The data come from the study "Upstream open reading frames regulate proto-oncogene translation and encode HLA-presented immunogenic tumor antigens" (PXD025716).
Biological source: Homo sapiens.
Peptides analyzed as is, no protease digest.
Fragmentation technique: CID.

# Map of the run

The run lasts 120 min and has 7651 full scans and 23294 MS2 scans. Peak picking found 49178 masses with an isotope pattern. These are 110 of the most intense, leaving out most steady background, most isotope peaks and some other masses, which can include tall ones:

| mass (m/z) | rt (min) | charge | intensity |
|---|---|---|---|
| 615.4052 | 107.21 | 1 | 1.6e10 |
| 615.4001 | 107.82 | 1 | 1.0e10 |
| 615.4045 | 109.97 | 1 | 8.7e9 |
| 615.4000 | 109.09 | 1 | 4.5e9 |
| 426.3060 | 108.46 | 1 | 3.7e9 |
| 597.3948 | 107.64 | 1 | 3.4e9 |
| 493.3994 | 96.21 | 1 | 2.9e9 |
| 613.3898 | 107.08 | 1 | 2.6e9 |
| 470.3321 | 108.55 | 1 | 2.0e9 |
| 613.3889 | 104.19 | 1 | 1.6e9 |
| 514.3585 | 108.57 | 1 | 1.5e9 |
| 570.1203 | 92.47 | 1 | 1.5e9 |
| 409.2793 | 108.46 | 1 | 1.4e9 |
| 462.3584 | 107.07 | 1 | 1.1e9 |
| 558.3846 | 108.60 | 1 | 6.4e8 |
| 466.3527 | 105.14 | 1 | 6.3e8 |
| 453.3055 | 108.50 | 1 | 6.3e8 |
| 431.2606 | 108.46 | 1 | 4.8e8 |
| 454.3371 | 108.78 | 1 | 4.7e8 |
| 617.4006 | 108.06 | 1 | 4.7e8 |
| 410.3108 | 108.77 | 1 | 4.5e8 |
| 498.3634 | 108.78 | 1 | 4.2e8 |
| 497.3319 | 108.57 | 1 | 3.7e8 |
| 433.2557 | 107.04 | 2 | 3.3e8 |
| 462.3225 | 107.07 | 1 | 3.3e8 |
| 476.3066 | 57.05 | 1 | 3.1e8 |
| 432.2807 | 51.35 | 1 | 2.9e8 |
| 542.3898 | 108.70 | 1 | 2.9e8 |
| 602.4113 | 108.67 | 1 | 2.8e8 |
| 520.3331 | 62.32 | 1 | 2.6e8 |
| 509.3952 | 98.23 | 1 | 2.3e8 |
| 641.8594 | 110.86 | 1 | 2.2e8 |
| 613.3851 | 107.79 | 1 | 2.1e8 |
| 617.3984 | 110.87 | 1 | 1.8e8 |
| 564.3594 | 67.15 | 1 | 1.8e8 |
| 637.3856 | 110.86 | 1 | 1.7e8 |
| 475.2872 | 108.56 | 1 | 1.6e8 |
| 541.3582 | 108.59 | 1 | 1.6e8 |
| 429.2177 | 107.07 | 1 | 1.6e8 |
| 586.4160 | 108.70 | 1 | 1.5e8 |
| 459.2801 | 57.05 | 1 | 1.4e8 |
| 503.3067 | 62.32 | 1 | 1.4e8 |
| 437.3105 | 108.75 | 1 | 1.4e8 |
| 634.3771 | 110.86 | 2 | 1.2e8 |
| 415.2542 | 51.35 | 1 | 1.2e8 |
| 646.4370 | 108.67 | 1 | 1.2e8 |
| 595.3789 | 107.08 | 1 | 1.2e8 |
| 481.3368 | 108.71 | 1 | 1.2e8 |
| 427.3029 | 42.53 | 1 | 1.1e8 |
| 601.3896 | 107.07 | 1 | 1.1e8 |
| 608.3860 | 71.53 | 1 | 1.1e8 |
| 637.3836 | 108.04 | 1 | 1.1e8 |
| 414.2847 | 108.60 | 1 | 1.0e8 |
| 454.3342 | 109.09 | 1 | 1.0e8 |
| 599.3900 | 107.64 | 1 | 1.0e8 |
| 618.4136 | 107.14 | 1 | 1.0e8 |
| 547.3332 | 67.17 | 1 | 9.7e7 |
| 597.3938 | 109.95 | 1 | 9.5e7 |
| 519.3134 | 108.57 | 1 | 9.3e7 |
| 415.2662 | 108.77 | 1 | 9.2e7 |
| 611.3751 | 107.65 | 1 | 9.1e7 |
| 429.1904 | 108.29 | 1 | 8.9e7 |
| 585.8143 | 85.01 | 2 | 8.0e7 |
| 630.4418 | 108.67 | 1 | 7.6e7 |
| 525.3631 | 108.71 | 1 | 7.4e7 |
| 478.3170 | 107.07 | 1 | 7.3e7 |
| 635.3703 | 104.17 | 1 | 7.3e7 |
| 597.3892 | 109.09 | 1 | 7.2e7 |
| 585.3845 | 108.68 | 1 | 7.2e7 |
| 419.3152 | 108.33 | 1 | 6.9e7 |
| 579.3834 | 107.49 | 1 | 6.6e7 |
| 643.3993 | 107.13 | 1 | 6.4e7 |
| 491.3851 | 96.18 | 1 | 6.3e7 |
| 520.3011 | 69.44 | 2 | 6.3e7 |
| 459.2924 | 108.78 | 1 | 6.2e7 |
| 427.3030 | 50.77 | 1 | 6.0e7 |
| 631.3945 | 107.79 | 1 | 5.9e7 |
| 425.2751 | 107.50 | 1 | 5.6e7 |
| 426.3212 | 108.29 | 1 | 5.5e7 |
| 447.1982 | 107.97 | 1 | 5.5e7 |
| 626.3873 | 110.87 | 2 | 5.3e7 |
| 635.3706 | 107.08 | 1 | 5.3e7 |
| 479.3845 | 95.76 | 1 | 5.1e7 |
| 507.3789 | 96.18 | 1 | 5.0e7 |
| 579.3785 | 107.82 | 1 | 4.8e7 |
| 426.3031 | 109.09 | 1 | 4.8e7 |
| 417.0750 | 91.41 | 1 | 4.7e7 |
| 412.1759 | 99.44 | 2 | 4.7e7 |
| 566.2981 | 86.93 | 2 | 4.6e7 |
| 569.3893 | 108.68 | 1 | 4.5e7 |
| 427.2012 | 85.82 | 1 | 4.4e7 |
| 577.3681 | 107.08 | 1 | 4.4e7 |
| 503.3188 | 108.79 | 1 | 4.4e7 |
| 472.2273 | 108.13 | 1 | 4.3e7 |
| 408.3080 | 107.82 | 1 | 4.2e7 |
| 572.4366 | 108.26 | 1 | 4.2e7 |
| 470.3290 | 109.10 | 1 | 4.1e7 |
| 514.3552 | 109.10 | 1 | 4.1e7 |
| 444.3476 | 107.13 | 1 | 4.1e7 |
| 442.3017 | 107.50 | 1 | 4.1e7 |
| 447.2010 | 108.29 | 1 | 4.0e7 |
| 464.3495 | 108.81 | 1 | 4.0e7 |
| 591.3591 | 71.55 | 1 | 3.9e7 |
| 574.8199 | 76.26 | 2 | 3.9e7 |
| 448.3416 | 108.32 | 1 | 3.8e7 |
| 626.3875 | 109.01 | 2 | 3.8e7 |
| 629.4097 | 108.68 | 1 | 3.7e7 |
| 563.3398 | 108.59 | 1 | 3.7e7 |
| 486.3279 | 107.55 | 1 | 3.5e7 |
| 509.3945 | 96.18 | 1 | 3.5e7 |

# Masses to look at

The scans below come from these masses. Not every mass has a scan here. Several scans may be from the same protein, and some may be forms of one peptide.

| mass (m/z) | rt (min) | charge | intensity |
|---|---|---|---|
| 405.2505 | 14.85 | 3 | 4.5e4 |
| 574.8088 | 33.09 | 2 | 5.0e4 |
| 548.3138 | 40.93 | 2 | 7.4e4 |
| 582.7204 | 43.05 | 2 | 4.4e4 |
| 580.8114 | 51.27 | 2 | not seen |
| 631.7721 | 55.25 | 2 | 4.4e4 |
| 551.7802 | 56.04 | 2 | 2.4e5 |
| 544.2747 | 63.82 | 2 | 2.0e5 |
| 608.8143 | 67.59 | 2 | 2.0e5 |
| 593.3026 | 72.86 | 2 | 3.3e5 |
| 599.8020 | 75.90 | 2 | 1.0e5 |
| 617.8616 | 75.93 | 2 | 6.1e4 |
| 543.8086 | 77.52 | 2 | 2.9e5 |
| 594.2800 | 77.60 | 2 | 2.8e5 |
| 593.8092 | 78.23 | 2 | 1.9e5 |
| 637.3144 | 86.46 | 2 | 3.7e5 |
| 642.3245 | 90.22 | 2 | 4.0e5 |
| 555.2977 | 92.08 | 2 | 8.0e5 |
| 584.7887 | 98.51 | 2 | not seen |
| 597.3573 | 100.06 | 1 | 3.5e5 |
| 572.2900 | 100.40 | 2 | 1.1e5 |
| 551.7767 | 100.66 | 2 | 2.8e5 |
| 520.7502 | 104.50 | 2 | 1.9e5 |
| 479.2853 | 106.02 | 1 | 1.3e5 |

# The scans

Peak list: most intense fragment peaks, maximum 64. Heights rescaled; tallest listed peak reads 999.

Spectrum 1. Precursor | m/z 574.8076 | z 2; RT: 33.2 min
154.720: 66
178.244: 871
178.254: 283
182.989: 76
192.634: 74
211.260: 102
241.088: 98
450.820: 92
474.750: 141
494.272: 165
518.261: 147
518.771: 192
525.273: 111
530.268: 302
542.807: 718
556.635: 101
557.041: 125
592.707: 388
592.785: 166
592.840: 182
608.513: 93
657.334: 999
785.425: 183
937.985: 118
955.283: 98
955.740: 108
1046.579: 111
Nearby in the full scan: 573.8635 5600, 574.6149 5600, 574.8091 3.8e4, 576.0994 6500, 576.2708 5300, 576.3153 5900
Rank 1: unknown

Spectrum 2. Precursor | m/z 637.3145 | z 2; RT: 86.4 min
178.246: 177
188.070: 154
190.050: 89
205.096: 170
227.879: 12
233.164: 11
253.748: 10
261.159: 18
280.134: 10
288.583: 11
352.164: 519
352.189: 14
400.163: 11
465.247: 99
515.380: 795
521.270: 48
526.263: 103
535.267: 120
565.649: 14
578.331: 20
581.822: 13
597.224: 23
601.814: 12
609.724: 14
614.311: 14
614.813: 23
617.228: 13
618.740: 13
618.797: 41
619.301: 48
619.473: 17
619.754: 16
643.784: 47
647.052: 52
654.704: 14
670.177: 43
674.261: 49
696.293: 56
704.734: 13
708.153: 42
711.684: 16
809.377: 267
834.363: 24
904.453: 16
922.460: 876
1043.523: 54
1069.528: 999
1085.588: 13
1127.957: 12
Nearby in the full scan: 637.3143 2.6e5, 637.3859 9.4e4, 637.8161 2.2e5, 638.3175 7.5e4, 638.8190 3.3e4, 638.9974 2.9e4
Rank 1: TENDHVLLFW
Est. probability: 99%
Other contenders: none close
From: Sortilin-related receptor (SORL1, Q92673)
Interpreted peaks:
- 205.096: y1
- 233.164: internal LF-CO
- 261.159: internal LF
- 352.164: y2
- 465.247: y3
- 526.263: b9-H2O^2+
- 535.267: b9^2+
- 578.331: y4
- 597.224: b5
- 696.293: b6
- 809.377: b7
- 904.453: b8-H2O
- 922.460: b8
- 1043.523: y8
- 1069.528: b9

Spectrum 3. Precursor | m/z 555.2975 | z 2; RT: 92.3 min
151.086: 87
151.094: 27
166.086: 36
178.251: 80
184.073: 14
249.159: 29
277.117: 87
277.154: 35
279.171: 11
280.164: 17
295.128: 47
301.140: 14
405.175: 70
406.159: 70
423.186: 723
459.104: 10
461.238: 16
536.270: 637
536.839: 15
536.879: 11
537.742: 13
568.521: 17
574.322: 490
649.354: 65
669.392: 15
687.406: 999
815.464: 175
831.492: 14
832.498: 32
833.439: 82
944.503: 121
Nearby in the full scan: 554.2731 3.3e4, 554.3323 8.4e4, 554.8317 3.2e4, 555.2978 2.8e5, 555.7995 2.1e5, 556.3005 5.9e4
Rank 1: LYPSIIQEF
Est. probability: 99%
Other contenders: none close
From: DNA polymerase alpha catalytic subunit (POLA1, P09884)
Interpreted peaks:
- 166.086: y1
- 249.159: a2
- 277.117: y2-H2O
- 277.154: b2
- 295.128: y2
- 405.175: y3-H2O
- 406.159: y3-NH3
- 423.186: y3
- 461.238: b4
- 536.270: y4
- 574.322: b5
- 649.354: y5
- 669.392: b6-H2O
- 687.406: b6
- 815.464: b7
- 833.439: y7
- 944.503: b8

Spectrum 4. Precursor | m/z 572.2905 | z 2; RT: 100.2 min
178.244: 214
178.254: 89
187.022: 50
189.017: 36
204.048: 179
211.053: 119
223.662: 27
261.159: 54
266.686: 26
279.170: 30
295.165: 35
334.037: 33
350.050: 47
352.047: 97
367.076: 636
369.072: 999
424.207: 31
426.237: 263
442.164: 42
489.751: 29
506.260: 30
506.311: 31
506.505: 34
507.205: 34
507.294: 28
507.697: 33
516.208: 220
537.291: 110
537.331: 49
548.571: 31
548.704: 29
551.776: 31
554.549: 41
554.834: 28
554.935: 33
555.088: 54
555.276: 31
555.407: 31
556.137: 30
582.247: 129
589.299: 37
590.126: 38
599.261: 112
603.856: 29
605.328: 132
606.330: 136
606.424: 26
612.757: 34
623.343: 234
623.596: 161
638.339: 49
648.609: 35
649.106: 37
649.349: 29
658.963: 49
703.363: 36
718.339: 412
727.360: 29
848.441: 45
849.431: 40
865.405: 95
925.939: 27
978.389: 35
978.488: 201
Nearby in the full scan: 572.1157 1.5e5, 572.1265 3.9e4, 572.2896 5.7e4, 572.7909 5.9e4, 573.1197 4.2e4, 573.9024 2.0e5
Rank 1: SLPQEYFLF
Est. probability: 99%
Other contenders: none close
From: Splicing regulator RBM11 (RBM11, P57052)
Interpreted peaks:
- 261.159: y2-H2O
- 279.170: y2
- 426.237: b4
- 555.276: b5
- 589.299: y4
- 718.339: b6
- 865.405: b7
- 978.488: b8

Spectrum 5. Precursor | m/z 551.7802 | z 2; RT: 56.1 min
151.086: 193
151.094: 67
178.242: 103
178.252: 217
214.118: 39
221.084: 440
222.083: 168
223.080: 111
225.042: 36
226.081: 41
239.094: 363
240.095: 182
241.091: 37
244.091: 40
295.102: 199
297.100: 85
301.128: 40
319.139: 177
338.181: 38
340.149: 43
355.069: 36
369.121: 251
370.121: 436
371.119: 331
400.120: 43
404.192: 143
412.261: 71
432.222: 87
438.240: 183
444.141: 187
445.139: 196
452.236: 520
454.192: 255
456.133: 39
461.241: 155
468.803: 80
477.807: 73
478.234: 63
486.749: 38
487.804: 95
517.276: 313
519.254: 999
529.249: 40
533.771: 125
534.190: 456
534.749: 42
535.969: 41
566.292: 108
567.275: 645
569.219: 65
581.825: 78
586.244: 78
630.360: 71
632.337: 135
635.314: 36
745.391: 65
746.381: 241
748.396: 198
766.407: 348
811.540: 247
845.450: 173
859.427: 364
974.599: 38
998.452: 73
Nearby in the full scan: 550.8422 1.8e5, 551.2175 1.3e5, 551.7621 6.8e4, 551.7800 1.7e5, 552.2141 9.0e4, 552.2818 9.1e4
Rank 1: QEVNISLHY
Est. probability: 99%
Other contenders: none close
From: Tumor necrosis factor ligand superfamily member 4 (TNFSF4, P23510)
Interpreted peaks:
- 240.095: b2-H2O
- 301.128: y2-H2O
- 319.139: y2
- 338.181: internal SLH
- 340.149: b3-NH3
- 432.222: y3
- 452.236: b8-H2O^2+
- 454.192: b4-NH3
- 461.241: b8^2+
- 519.254: y4
- 566.292: b5-H2O
- 567.275: b5-NH3
- 632.337: y5
- 746.381: y6
- 766.407: b7-H2O
- 845.450: y7
Probable second peptide in the scan: NENDIITHF (2+), giving b2 244.091, y3 404.192, y4 517.276, b5 586.244, y5 630.360, y7 859.427

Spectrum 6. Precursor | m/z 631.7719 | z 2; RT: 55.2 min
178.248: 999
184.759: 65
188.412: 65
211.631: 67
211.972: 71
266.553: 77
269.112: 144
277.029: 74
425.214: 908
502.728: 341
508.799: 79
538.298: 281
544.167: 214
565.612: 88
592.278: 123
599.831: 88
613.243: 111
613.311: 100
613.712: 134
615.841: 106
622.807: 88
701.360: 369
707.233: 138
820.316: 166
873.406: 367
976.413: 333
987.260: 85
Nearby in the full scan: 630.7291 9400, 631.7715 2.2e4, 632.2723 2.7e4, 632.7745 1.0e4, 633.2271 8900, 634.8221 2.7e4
Rank 1: EEMGDYIRSY
Est. probability: 99%
Other contenders: none close
From: Coiled-coil domain-containing protein 93 (CCDC93, Q567U6)
Interpreted peaks:
- 269.112: y2
- 425.214: y3
- 502.728: y8^2+
- 538.298: y4
- 544.167: b5-H2O
- 701.360: y5
- 707.233: b6-H2O
- 820.316: b7-H2O
- 873.406: y7
- 976.413: b8-H2O

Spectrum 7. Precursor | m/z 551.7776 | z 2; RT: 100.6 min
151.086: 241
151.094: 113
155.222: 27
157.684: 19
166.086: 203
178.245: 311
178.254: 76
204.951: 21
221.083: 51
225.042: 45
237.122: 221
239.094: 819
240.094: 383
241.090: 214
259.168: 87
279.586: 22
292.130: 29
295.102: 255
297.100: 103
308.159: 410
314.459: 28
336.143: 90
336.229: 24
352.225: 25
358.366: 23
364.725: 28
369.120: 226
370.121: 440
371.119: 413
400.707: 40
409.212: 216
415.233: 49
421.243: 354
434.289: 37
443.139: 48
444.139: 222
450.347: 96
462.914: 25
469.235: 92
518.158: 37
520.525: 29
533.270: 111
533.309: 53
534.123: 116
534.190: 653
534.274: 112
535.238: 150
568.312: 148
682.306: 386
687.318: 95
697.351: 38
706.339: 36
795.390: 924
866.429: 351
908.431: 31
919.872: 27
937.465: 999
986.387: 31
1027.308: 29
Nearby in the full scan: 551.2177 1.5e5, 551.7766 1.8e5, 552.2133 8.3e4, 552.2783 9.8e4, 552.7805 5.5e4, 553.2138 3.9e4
Rank 1: IYEEFLAAF
Est. probability: 99%
Other contenders: none close
From: U2 snRNP-associated SURP motif-containing protein (U2SURP, O15042)
Interpreted peaks:
- 166.086: y1
- 237.122: y2
- 308.159: y3
- 421.243: y4
- 535.238: b4
- 568.312: y5
- 682.306: b5
- 697.351: y6
- 795.390: b6
- 866.429: b7
- 937.465: b8

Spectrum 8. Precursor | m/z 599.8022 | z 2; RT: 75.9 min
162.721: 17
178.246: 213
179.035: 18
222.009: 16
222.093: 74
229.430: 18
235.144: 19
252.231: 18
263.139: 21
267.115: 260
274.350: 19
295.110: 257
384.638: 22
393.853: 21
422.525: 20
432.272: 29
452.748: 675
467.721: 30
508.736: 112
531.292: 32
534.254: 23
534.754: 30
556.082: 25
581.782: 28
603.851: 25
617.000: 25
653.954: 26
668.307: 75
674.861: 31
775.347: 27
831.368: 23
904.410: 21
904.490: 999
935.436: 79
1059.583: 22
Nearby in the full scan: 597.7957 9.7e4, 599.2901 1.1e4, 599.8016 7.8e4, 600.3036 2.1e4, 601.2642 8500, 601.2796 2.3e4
Rank 1: MYPYIYHVL
Est. probability: 99%
Other contenders: none close
From: Constitutive coactivator of PPAR-gamma-like protein 2 (FAM120C, Q9NX05)
Interpreted peaks:
- 267.115: a2
- 295.110: b2
- 452.748: y7^2+
- 531.292: y4
- 534.254: b8^2+
- 668.307: b5
- 831.368: b6
- 904.490: y7

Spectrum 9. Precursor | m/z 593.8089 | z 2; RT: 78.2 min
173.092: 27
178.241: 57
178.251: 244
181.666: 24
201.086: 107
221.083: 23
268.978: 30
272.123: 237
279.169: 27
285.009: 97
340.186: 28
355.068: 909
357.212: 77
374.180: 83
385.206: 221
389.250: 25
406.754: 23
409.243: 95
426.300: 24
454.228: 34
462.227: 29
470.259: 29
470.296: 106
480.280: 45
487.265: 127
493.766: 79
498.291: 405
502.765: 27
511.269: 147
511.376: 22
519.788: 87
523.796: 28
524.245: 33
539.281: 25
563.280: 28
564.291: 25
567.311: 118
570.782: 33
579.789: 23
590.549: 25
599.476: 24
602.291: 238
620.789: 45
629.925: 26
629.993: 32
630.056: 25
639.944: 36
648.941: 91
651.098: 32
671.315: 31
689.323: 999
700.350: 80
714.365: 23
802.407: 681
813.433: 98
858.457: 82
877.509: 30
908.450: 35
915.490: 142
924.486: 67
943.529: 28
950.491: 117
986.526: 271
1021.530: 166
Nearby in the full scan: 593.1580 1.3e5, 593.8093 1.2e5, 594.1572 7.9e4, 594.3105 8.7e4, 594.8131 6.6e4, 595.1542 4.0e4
Rank 1: AEALLSDLHAF
Est. probability: 99%
Other contenders: none close
From: Protein tyrosine phosphatase receptor type C-associated protein (PTPRCAP, Q14761)
Interpreted peaks:
- 173.092: a2
- 201.086: b2
- 272.123: b3
- 357.212: a4
- 374.180: y3
- 385.206: b4
- 470.296: a5
- 480.280: b5-H2O
- 487.265: y4
- 493.766: y9^2+
- 498.291: b5
- 511.269: b10^2+
- 567.311: b6-H2O
- 602.291: y5
- 671.315: y6-H2O
- 689.323: y6
- 700.350: b7
- 802.407: y7
- 813.433: b8
- 915.490: y8
- 950.491: b9
- 986.526: y9
- 1021.530: b10

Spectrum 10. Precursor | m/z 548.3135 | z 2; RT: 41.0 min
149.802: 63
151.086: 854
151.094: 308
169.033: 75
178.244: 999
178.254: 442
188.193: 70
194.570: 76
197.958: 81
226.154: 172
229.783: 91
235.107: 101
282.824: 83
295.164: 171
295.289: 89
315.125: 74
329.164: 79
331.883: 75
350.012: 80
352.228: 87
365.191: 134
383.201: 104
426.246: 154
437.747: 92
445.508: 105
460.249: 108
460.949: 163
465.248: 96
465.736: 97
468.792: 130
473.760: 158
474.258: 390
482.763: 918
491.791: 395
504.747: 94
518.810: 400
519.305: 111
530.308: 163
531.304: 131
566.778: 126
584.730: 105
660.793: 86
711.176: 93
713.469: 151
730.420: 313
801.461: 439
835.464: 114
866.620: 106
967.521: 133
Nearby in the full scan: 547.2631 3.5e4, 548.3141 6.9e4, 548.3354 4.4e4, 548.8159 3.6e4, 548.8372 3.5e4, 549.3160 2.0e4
Rank 1: KPKTFQAYL
Est. probability: 98%
Other contenders: none close
From: Protein yippee-like 3 (YPEL3, P61236)
Interpreted peaks:
- 226.154: b2
- 295.164: y2
- 473.760: b8-H2O^2+
- 482.763: b8^2+
- 730.420: b6
- 801.461: b7
- 967.521: y8

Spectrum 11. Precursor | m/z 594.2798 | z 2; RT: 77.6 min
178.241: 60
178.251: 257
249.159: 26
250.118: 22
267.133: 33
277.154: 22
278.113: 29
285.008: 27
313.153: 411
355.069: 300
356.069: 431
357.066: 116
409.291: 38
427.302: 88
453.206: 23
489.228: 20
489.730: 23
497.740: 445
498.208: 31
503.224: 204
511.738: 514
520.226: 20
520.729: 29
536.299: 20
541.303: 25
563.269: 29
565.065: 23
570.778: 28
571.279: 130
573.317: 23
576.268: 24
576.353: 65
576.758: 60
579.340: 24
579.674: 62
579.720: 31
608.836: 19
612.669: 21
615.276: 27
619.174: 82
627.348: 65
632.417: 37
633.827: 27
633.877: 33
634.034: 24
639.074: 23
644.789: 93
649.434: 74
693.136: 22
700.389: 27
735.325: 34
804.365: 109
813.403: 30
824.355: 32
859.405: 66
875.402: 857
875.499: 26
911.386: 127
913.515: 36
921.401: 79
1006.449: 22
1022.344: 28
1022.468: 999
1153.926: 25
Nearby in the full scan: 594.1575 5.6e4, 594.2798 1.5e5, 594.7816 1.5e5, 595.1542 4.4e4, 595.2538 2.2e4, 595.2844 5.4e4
Rank 1: LYEHNFAFF
Est. probability: 95%
Other contenders: none close
From: GPI alpha-1,6-mannosyltransferase 2 (PIGV, Q9NUD9)
Interpreted peaks:
- 249.159: a2
- 277.154: b2
- 313.153: y2
- 503.224: b8-NH3^2+
- 511.738: b8^2+
- 804.365: b6
- 875.402: b7
- 1022.468: b8

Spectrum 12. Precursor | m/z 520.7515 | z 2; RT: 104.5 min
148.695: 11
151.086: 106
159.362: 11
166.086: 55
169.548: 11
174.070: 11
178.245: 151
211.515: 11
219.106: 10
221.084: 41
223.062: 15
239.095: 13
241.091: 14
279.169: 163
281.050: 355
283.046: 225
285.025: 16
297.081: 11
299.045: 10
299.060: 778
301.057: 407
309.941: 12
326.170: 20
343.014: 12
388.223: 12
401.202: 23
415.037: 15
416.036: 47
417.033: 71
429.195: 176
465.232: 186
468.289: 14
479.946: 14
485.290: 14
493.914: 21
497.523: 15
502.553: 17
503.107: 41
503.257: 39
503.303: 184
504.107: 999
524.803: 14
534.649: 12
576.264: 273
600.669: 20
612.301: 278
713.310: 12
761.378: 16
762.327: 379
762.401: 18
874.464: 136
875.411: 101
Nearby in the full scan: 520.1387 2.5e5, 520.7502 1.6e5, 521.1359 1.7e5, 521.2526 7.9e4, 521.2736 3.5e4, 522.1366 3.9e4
Rank 1: AEDIFGELF
Est. probability: 99%
Other contenders: none close
From: Actin-binding protein WASF1 (WASF1, Q92558) (or a close relative)
Interpreted peaks:
- 166.086: y1
- 279.169: y2
- 401.202: a4
- 429.195: b4
- 465.232: y4
- 576.264: b5
- 612.301: y5
- 762.327: b7
- 875.411: b8

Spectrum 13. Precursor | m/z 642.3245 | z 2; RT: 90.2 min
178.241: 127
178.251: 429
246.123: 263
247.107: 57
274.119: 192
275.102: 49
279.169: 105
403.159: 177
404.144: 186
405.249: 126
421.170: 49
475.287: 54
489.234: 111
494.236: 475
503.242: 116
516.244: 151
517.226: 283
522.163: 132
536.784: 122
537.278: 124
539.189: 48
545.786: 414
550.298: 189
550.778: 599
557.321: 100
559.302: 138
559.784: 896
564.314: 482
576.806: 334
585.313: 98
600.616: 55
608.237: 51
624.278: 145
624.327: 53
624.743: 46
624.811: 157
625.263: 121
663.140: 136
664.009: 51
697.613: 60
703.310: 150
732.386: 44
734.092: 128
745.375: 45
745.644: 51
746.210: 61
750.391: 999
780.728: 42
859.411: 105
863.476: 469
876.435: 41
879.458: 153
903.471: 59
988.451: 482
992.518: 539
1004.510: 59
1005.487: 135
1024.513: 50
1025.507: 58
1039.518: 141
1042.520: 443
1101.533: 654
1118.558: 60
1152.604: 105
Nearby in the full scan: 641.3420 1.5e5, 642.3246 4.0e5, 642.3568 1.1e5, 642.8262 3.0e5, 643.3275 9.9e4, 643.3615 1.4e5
Rank 1: QYEIWRELF
Est. probability: 99%
Other contenders: none close
From: Platelet-activating factor acetylhydrolase IB subunit alpha2 (PAFAH1B2, P68402)
Interpreted peaks:
- 274.119: b2-H2O
- 275.102: b2-NH3
- 279.169: y2
- 403.159: b3-H2O
- 404.144: b3-NH3
- 421.170: b3
- 494.236: b7-H2O^2+
- 503.242: b7^2+
- 516.244: b4-H2O
- 517.226: b4-NH3
- 550.778: b8-H2O^2+
- 559.784: b8^2+
- 564.314: y4
- 585.313: internal EIWR
- 703.310: b5-NH3
- 732.386: y5-H2O
- 750.391: y5
- 859.411: b6-NH3
- 863.476: y6
- 876.435: b6
- 988.451: b7-NH3
- 992.518: y7
- 1101.533: b8-NH3
- 1118.558: b8

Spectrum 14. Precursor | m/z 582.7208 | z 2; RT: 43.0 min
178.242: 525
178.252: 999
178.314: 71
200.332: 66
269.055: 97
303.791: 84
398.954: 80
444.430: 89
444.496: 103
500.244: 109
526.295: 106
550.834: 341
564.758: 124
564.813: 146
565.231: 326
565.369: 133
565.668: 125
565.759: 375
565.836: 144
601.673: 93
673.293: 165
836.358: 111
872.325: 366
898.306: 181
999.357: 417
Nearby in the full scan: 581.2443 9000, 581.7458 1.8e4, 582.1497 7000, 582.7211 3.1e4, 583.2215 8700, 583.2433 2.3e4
Rank 1: YECDLCGNTF
Est. probability: 80%
Other contenders: other, probability 20%
From: Zinc finger imprinted 3 (ZIM3, Q96PE6), if the peptide is right
Interpreted peaks:
- 872.325: y8
- 898.306: b8
- 999.357: b9

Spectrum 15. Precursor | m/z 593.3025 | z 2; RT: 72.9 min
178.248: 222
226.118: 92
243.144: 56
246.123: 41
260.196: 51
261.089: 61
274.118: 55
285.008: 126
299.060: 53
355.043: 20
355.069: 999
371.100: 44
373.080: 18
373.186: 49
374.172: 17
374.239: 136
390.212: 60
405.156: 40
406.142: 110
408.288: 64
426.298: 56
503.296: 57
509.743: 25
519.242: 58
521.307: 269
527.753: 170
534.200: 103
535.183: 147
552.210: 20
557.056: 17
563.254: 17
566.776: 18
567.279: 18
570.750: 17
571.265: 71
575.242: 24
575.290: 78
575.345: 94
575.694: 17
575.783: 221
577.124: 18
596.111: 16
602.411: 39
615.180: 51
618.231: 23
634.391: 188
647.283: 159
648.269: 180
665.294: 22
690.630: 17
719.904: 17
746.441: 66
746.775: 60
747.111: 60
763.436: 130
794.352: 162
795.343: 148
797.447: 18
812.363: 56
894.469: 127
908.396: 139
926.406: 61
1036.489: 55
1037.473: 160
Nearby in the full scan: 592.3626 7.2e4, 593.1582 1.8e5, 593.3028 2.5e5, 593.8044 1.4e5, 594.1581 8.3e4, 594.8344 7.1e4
Rank 1: QYMELFNKI
Est. probability: 99%
Other contenders: none close
From: Mediator of RNA polymerase II transcription subunit 20 (MED20, Q9H944)
Interpreted peaks:
- 243.144: internal NK
- 260.196: y2
- 261.089: internal ME
- 274.118: b2-H2O
- 374.172: internal MEL
- 374.239: y3
- 390.212: internal FNK
- 405.156: b3-H2O
- 406.142: b3-NH3
- 503.296: y4-H2O
- 519.242: b8-NH3^2+
- 521.307: y4
- 527.753: b8^2+
- 534.200: b4-H2O
- 535.183: b4-NH3
- 552.210: b4
- 634.391: y5
- 647.283: b5-H2O
- 648.269: b5-NH3
- 665.294: b5
- 763.436: y6
- 794.352: b6-H2O
- 795.343: b6-NH3
- 812.363: b6
- 894.469: y7
- 908.396: b7-H2O
- 926.406: b7
- 1036.489: b8-H2O
- 1037.473: b8-NH3

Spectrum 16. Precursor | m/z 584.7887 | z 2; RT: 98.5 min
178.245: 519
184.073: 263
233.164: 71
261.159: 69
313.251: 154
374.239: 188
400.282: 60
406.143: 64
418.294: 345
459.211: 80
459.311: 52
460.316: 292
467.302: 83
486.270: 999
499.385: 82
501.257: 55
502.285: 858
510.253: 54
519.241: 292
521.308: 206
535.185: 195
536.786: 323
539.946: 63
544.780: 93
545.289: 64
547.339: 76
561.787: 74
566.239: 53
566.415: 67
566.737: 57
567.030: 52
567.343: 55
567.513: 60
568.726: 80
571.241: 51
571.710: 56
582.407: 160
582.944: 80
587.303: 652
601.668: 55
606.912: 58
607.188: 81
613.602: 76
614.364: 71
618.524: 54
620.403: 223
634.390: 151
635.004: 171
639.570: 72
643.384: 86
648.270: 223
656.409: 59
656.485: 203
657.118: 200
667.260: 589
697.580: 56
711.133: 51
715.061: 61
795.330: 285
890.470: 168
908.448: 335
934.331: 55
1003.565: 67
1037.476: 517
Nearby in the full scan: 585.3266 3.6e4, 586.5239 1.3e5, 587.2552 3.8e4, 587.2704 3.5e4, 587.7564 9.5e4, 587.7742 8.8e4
Against scan 15, this peptide measures about 17.03 Da lighter. The peaks in common include scan 15's y3, y4 and y5. Moved by the same mass, divided by the ion's charge: scan 15's b4 to 535.185, b5 to 648.270, b6 to 795.330, b8^2+ to 519.241.
Rank 1: [Gln->pyro-Glu]-QYMELFNKI
Est. probability: 99%
Other contenders: none close
From: Mediator of RNA polymerase II transcription subunit 20 (MED20, Q9H944)
Interpreted peaks:
- 261.159: y4^2+
- 374.239: y3
- 406.143: b3
- 519.241: b8^2+
- 521.308: y4
- 535.185: b4
- 634.390: y5
- 648.270: b5
- 795.330: b6
- 1037.476: b8

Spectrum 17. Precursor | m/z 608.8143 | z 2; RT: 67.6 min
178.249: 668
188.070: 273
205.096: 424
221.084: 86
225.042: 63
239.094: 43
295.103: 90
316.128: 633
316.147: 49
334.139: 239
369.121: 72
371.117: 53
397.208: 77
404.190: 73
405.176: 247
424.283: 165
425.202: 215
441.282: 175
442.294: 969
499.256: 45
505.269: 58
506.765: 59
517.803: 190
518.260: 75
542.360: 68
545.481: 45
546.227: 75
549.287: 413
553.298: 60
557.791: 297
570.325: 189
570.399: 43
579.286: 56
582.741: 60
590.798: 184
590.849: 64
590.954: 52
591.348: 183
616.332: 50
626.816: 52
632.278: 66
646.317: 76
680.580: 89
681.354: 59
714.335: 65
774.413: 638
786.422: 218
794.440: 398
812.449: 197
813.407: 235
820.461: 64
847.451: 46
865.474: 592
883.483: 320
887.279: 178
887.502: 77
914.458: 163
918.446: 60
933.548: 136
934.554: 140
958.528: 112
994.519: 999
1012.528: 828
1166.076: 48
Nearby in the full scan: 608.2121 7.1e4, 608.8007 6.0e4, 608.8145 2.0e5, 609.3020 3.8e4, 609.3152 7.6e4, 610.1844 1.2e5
Rank 1: EEALKQLAEW
Est. probability: 99%
Other contenders: none close
From: Charged multivesicular body protein 4a (CHMP4A, Q9BY43)
Interpreted peaks:
- 205.096: y1
- 316.128: y2-H2O
- 334.139: y2
- 405.176: y3
- 425.202: b4-H2O
- 441.282: internal ALKQ
- 506.765: b9^2+
- 518.260: y4
- 553.298: b5-H2O
- 646.317: y5
- 681.354: b6-H2O
- 774.413: y6
- 794.440: b7-H2O
- 812.449: b7
- 865.474: b8-H2O
- 883.483: b8
- 887.502: y7
- 958.528: y8
- 994.519: b9-H2O
- 1012.528: b9

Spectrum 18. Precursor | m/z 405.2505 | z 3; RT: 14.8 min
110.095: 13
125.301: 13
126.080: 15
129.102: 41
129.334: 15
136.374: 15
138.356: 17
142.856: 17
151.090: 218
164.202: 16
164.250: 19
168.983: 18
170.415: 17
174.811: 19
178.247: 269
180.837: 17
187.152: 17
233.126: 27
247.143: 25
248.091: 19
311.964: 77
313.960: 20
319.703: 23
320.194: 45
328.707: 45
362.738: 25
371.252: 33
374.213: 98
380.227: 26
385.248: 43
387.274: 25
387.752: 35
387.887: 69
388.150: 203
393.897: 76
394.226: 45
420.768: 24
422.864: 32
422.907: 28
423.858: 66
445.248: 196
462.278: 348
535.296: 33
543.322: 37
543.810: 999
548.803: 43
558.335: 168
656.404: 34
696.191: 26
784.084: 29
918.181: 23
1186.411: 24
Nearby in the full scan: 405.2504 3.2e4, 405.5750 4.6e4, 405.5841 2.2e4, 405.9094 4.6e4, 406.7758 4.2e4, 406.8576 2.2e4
Rank 1: KSKQAILAAQR
Est. probability: 90%
Other contenders: none close
From: Endothelial differentiation-related factor 1 (EDF1, O60869)
Interpreted peaks:
- 319.703: b6-H2O^2+
- 320.194: b6-NH3^2+
- 328.707: b6^2+
- 374.213: y3
- 385.248: b7^2+
- 420.768: b8^2+
- 445.248: y4
- 543.322: b5
- 558.335: y5
- 656.404: b6

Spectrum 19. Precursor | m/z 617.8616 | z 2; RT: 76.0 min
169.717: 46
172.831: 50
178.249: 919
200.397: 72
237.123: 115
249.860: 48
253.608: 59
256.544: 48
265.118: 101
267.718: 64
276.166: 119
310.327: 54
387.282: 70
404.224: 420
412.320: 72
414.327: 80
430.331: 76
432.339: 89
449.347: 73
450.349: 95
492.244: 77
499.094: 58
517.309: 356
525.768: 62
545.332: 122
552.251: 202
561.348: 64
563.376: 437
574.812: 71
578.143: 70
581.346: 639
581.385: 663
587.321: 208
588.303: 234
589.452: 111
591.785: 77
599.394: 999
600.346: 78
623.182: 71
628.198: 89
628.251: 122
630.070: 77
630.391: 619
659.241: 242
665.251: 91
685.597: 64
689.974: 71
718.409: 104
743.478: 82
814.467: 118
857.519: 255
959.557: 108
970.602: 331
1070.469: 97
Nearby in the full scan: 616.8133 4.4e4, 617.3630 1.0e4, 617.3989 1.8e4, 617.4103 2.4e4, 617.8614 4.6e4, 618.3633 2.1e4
Rank 1: TYLNILLQTR
Est. probability: 99%
Other contenders: none close
From: Serine/threonine-protein phosphatase 1 regulatory subunit 10 (PPP1R10, Q96QC0)
Interpreted peaks:
- 237.123: a2
- 265.118: b2
- 276.166: y2
- 404.224: y3
- 492.244: b4
- 517.309: y4
- 587.321: b5-H2O
- 588.303: b5-NH3
- 630.391: y5
- 718.409: b6
- 743.478: y6
- 814.467: b7-NH3
- 857.519: y7
- 959.557: b8
- 970.602: y8

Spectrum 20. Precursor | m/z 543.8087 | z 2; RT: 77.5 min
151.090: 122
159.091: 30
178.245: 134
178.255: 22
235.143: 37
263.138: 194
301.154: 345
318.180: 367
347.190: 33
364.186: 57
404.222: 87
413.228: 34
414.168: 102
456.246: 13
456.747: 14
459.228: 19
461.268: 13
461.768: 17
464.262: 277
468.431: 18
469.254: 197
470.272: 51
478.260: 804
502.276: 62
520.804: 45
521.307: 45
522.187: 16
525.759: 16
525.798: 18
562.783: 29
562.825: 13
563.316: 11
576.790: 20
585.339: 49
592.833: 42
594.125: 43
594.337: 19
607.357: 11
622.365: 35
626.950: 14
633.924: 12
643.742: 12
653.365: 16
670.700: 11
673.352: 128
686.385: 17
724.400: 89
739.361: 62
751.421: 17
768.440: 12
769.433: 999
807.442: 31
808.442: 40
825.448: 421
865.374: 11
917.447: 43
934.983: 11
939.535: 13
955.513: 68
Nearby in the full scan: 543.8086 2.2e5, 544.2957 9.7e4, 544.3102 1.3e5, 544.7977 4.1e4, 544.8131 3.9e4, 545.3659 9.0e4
Rank 1: FPRTPGIWL
Est. probability: 99%
Other contenders: none close
From: Ceruloplasmin (CP, P00450)
Interpreted peaks:
- 159.091: W immonium
- 318.180: y2
- 461.268: y8-H2O^2+
- 469.254: b8-H2O^2+
- 470.272: y8^2+
- 478.260: b8^2+
- 502.276: b4
- 585.339: y5
- 622.365: internal PRTPGI
- 686.385: y6
- 751.421: b7-H2O
- 769.433: b7
- 939.535: y8
- 955.513: b8

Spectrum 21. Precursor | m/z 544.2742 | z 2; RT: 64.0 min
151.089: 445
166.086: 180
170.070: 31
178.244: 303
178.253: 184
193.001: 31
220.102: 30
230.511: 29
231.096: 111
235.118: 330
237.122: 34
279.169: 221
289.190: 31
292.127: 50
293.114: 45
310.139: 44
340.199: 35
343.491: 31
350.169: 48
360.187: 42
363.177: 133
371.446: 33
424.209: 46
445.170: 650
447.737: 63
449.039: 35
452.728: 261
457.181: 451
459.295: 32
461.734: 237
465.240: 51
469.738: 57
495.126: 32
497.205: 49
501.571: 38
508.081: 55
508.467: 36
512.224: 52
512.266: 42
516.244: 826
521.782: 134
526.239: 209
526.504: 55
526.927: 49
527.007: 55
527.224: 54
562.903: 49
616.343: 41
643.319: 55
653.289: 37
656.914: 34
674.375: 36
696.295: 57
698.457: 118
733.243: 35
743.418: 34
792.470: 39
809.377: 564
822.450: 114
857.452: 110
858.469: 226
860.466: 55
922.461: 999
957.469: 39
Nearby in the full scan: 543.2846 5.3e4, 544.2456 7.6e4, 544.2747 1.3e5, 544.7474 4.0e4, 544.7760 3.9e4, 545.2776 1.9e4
Against scan 2, the neutral mass is about 186.08 Da lighter. Shared peaks include scan 2's b6, b7 and b8. Shifted by that mass: that scan's y2 to 166.086 (y1 here), y3 to 279.169 (y2 here), y8 to 857.452 (y7 here).
Rank 1: TENDHVLLF
Est. probability: 99%
Other contenders: none close
From: Sortilin-related receptor (SORL1, Q92673)
Interpreted peaks:
- 166.086: y1
- 231.096: b2
- 279.169: y2
- 452.728: b8-H2O^2+
- 461.734: b8^2+
- 696.295: b6
- 809.377: b7
- 857.452: y7
- 922.461: b8
Probable second peptide in the scan: TELEYIHAL (2+), giving y3 340.199, y5 616.343, y7 858.469, b8 957.469

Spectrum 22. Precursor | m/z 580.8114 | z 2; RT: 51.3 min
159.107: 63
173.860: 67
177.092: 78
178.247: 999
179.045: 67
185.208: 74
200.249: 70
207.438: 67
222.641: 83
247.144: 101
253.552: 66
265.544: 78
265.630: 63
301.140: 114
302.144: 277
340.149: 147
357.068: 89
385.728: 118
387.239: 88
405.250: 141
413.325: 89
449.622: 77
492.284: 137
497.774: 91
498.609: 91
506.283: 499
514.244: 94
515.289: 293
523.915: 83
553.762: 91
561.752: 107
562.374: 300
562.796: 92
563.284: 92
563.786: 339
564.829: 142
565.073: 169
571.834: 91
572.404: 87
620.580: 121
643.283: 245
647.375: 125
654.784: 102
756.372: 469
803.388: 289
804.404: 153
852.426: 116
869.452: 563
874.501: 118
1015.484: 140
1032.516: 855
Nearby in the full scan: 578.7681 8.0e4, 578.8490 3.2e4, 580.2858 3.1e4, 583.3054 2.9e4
Rank 1: KYIIELNHM
Est. probability: 99%
Other contenders: none close
From: Protein yippee-like 3 (YPEL3, P61236)
Interpreted peaks:
- 387.239: b3-H2O
- 405.250: b3
- 497.774: b8-NH3^2+
- 506.283: b8^2+
- 514.244: y4
- 643.283: y5
- 647.375: b5
- 756.372: y6
- 852.426: y7-NH3
- 869.452: y7
- 874.501: b7
- 1015.484: y8-NH3
- 1032.516: y8

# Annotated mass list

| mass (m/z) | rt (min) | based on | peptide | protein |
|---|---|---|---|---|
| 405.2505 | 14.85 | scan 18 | KSKQAILAAQR | EDF1 |
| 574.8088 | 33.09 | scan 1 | no label | - |
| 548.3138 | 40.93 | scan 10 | KPKTFQAYL | YPEL3 |
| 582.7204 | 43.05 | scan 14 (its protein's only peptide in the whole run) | YECDLCGNTF (uncertain) | ZIM3, if the peptide is right (rests on one peptide) |
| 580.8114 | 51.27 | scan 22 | KYIIELNHM | YPEL3 |
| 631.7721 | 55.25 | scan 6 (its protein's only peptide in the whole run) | EEMGDYIRSY | CCDC93 (rests on one peptide) |
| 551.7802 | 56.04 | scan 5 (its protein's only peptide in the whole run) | QEVNISLHY | TNFSF4 (rests on one peptide) |
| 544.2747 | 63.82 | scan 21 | TENDHVLLF | SORL1 |
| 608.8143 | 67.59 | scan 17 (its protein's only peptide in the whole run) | EEALKQLAEW | CHMP4A (rests on one peptide) |
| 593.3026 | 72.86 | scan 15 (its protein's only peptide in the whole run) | QYMELFNKI | MED20 (rests on one peptide) |
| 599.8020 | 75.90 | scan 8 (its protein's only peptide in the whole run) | MYPYIYHVL | FAM120C (rests on one peptide) |
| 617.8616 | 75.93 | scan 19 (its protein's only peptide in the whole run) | TYLNILLQTR | PPP1R10 (rests on one peptide) |
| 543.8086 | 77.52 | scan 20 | FPRTPGIWL | CP |
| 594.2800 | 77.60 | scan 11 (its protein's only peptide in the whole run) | LYEHNFAFF | PIGV (rests on one peptide) |
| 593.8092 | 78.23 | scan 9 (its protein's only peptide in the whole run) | AEALLSDLHAF | PTPRCAP (rests on one peptide) |
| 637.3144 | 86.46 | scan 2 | TENDHVLLFW | SORL1 |
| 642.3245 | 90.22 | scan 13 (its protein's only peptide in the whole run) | QYEIWRELF | PAFAH1B2 (rests on one peptide) |
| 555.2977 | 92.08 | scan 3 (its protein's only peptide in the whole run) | LYPSIIQEF | POLA1 (rests on one peptide) |
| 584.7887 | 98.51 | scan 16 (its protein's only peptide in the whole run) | [Gln->pyro-Glu]-QYMELFNKI | MED20 (rests on one peptide) |
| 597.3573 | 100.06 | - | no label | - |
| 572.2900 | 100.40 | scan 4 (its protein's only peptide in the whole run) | SLPQEYFLF | RBM11 (rests on one peptide) |
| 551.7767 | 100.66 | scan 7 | IYEEFLAAF | U2SURP |
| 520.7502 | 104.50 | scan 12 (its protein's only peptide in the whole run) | AEDIFGELF | WASF1 (or a close relative) (rests on one peptide) |
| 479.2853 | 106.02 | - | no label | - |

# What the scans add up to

- Scans 2 and 21: 2 peptides of Sortilin-related receptor (SORL1, Q92673). These scans cover residues 2034-2043 of its 2214 residues.
- Scans 10 and 22: 2 peptides of Protein yippee-like 3 (YPEL3, P61236). These scans cover residues 6-14 and 104-112 of its 119 residues.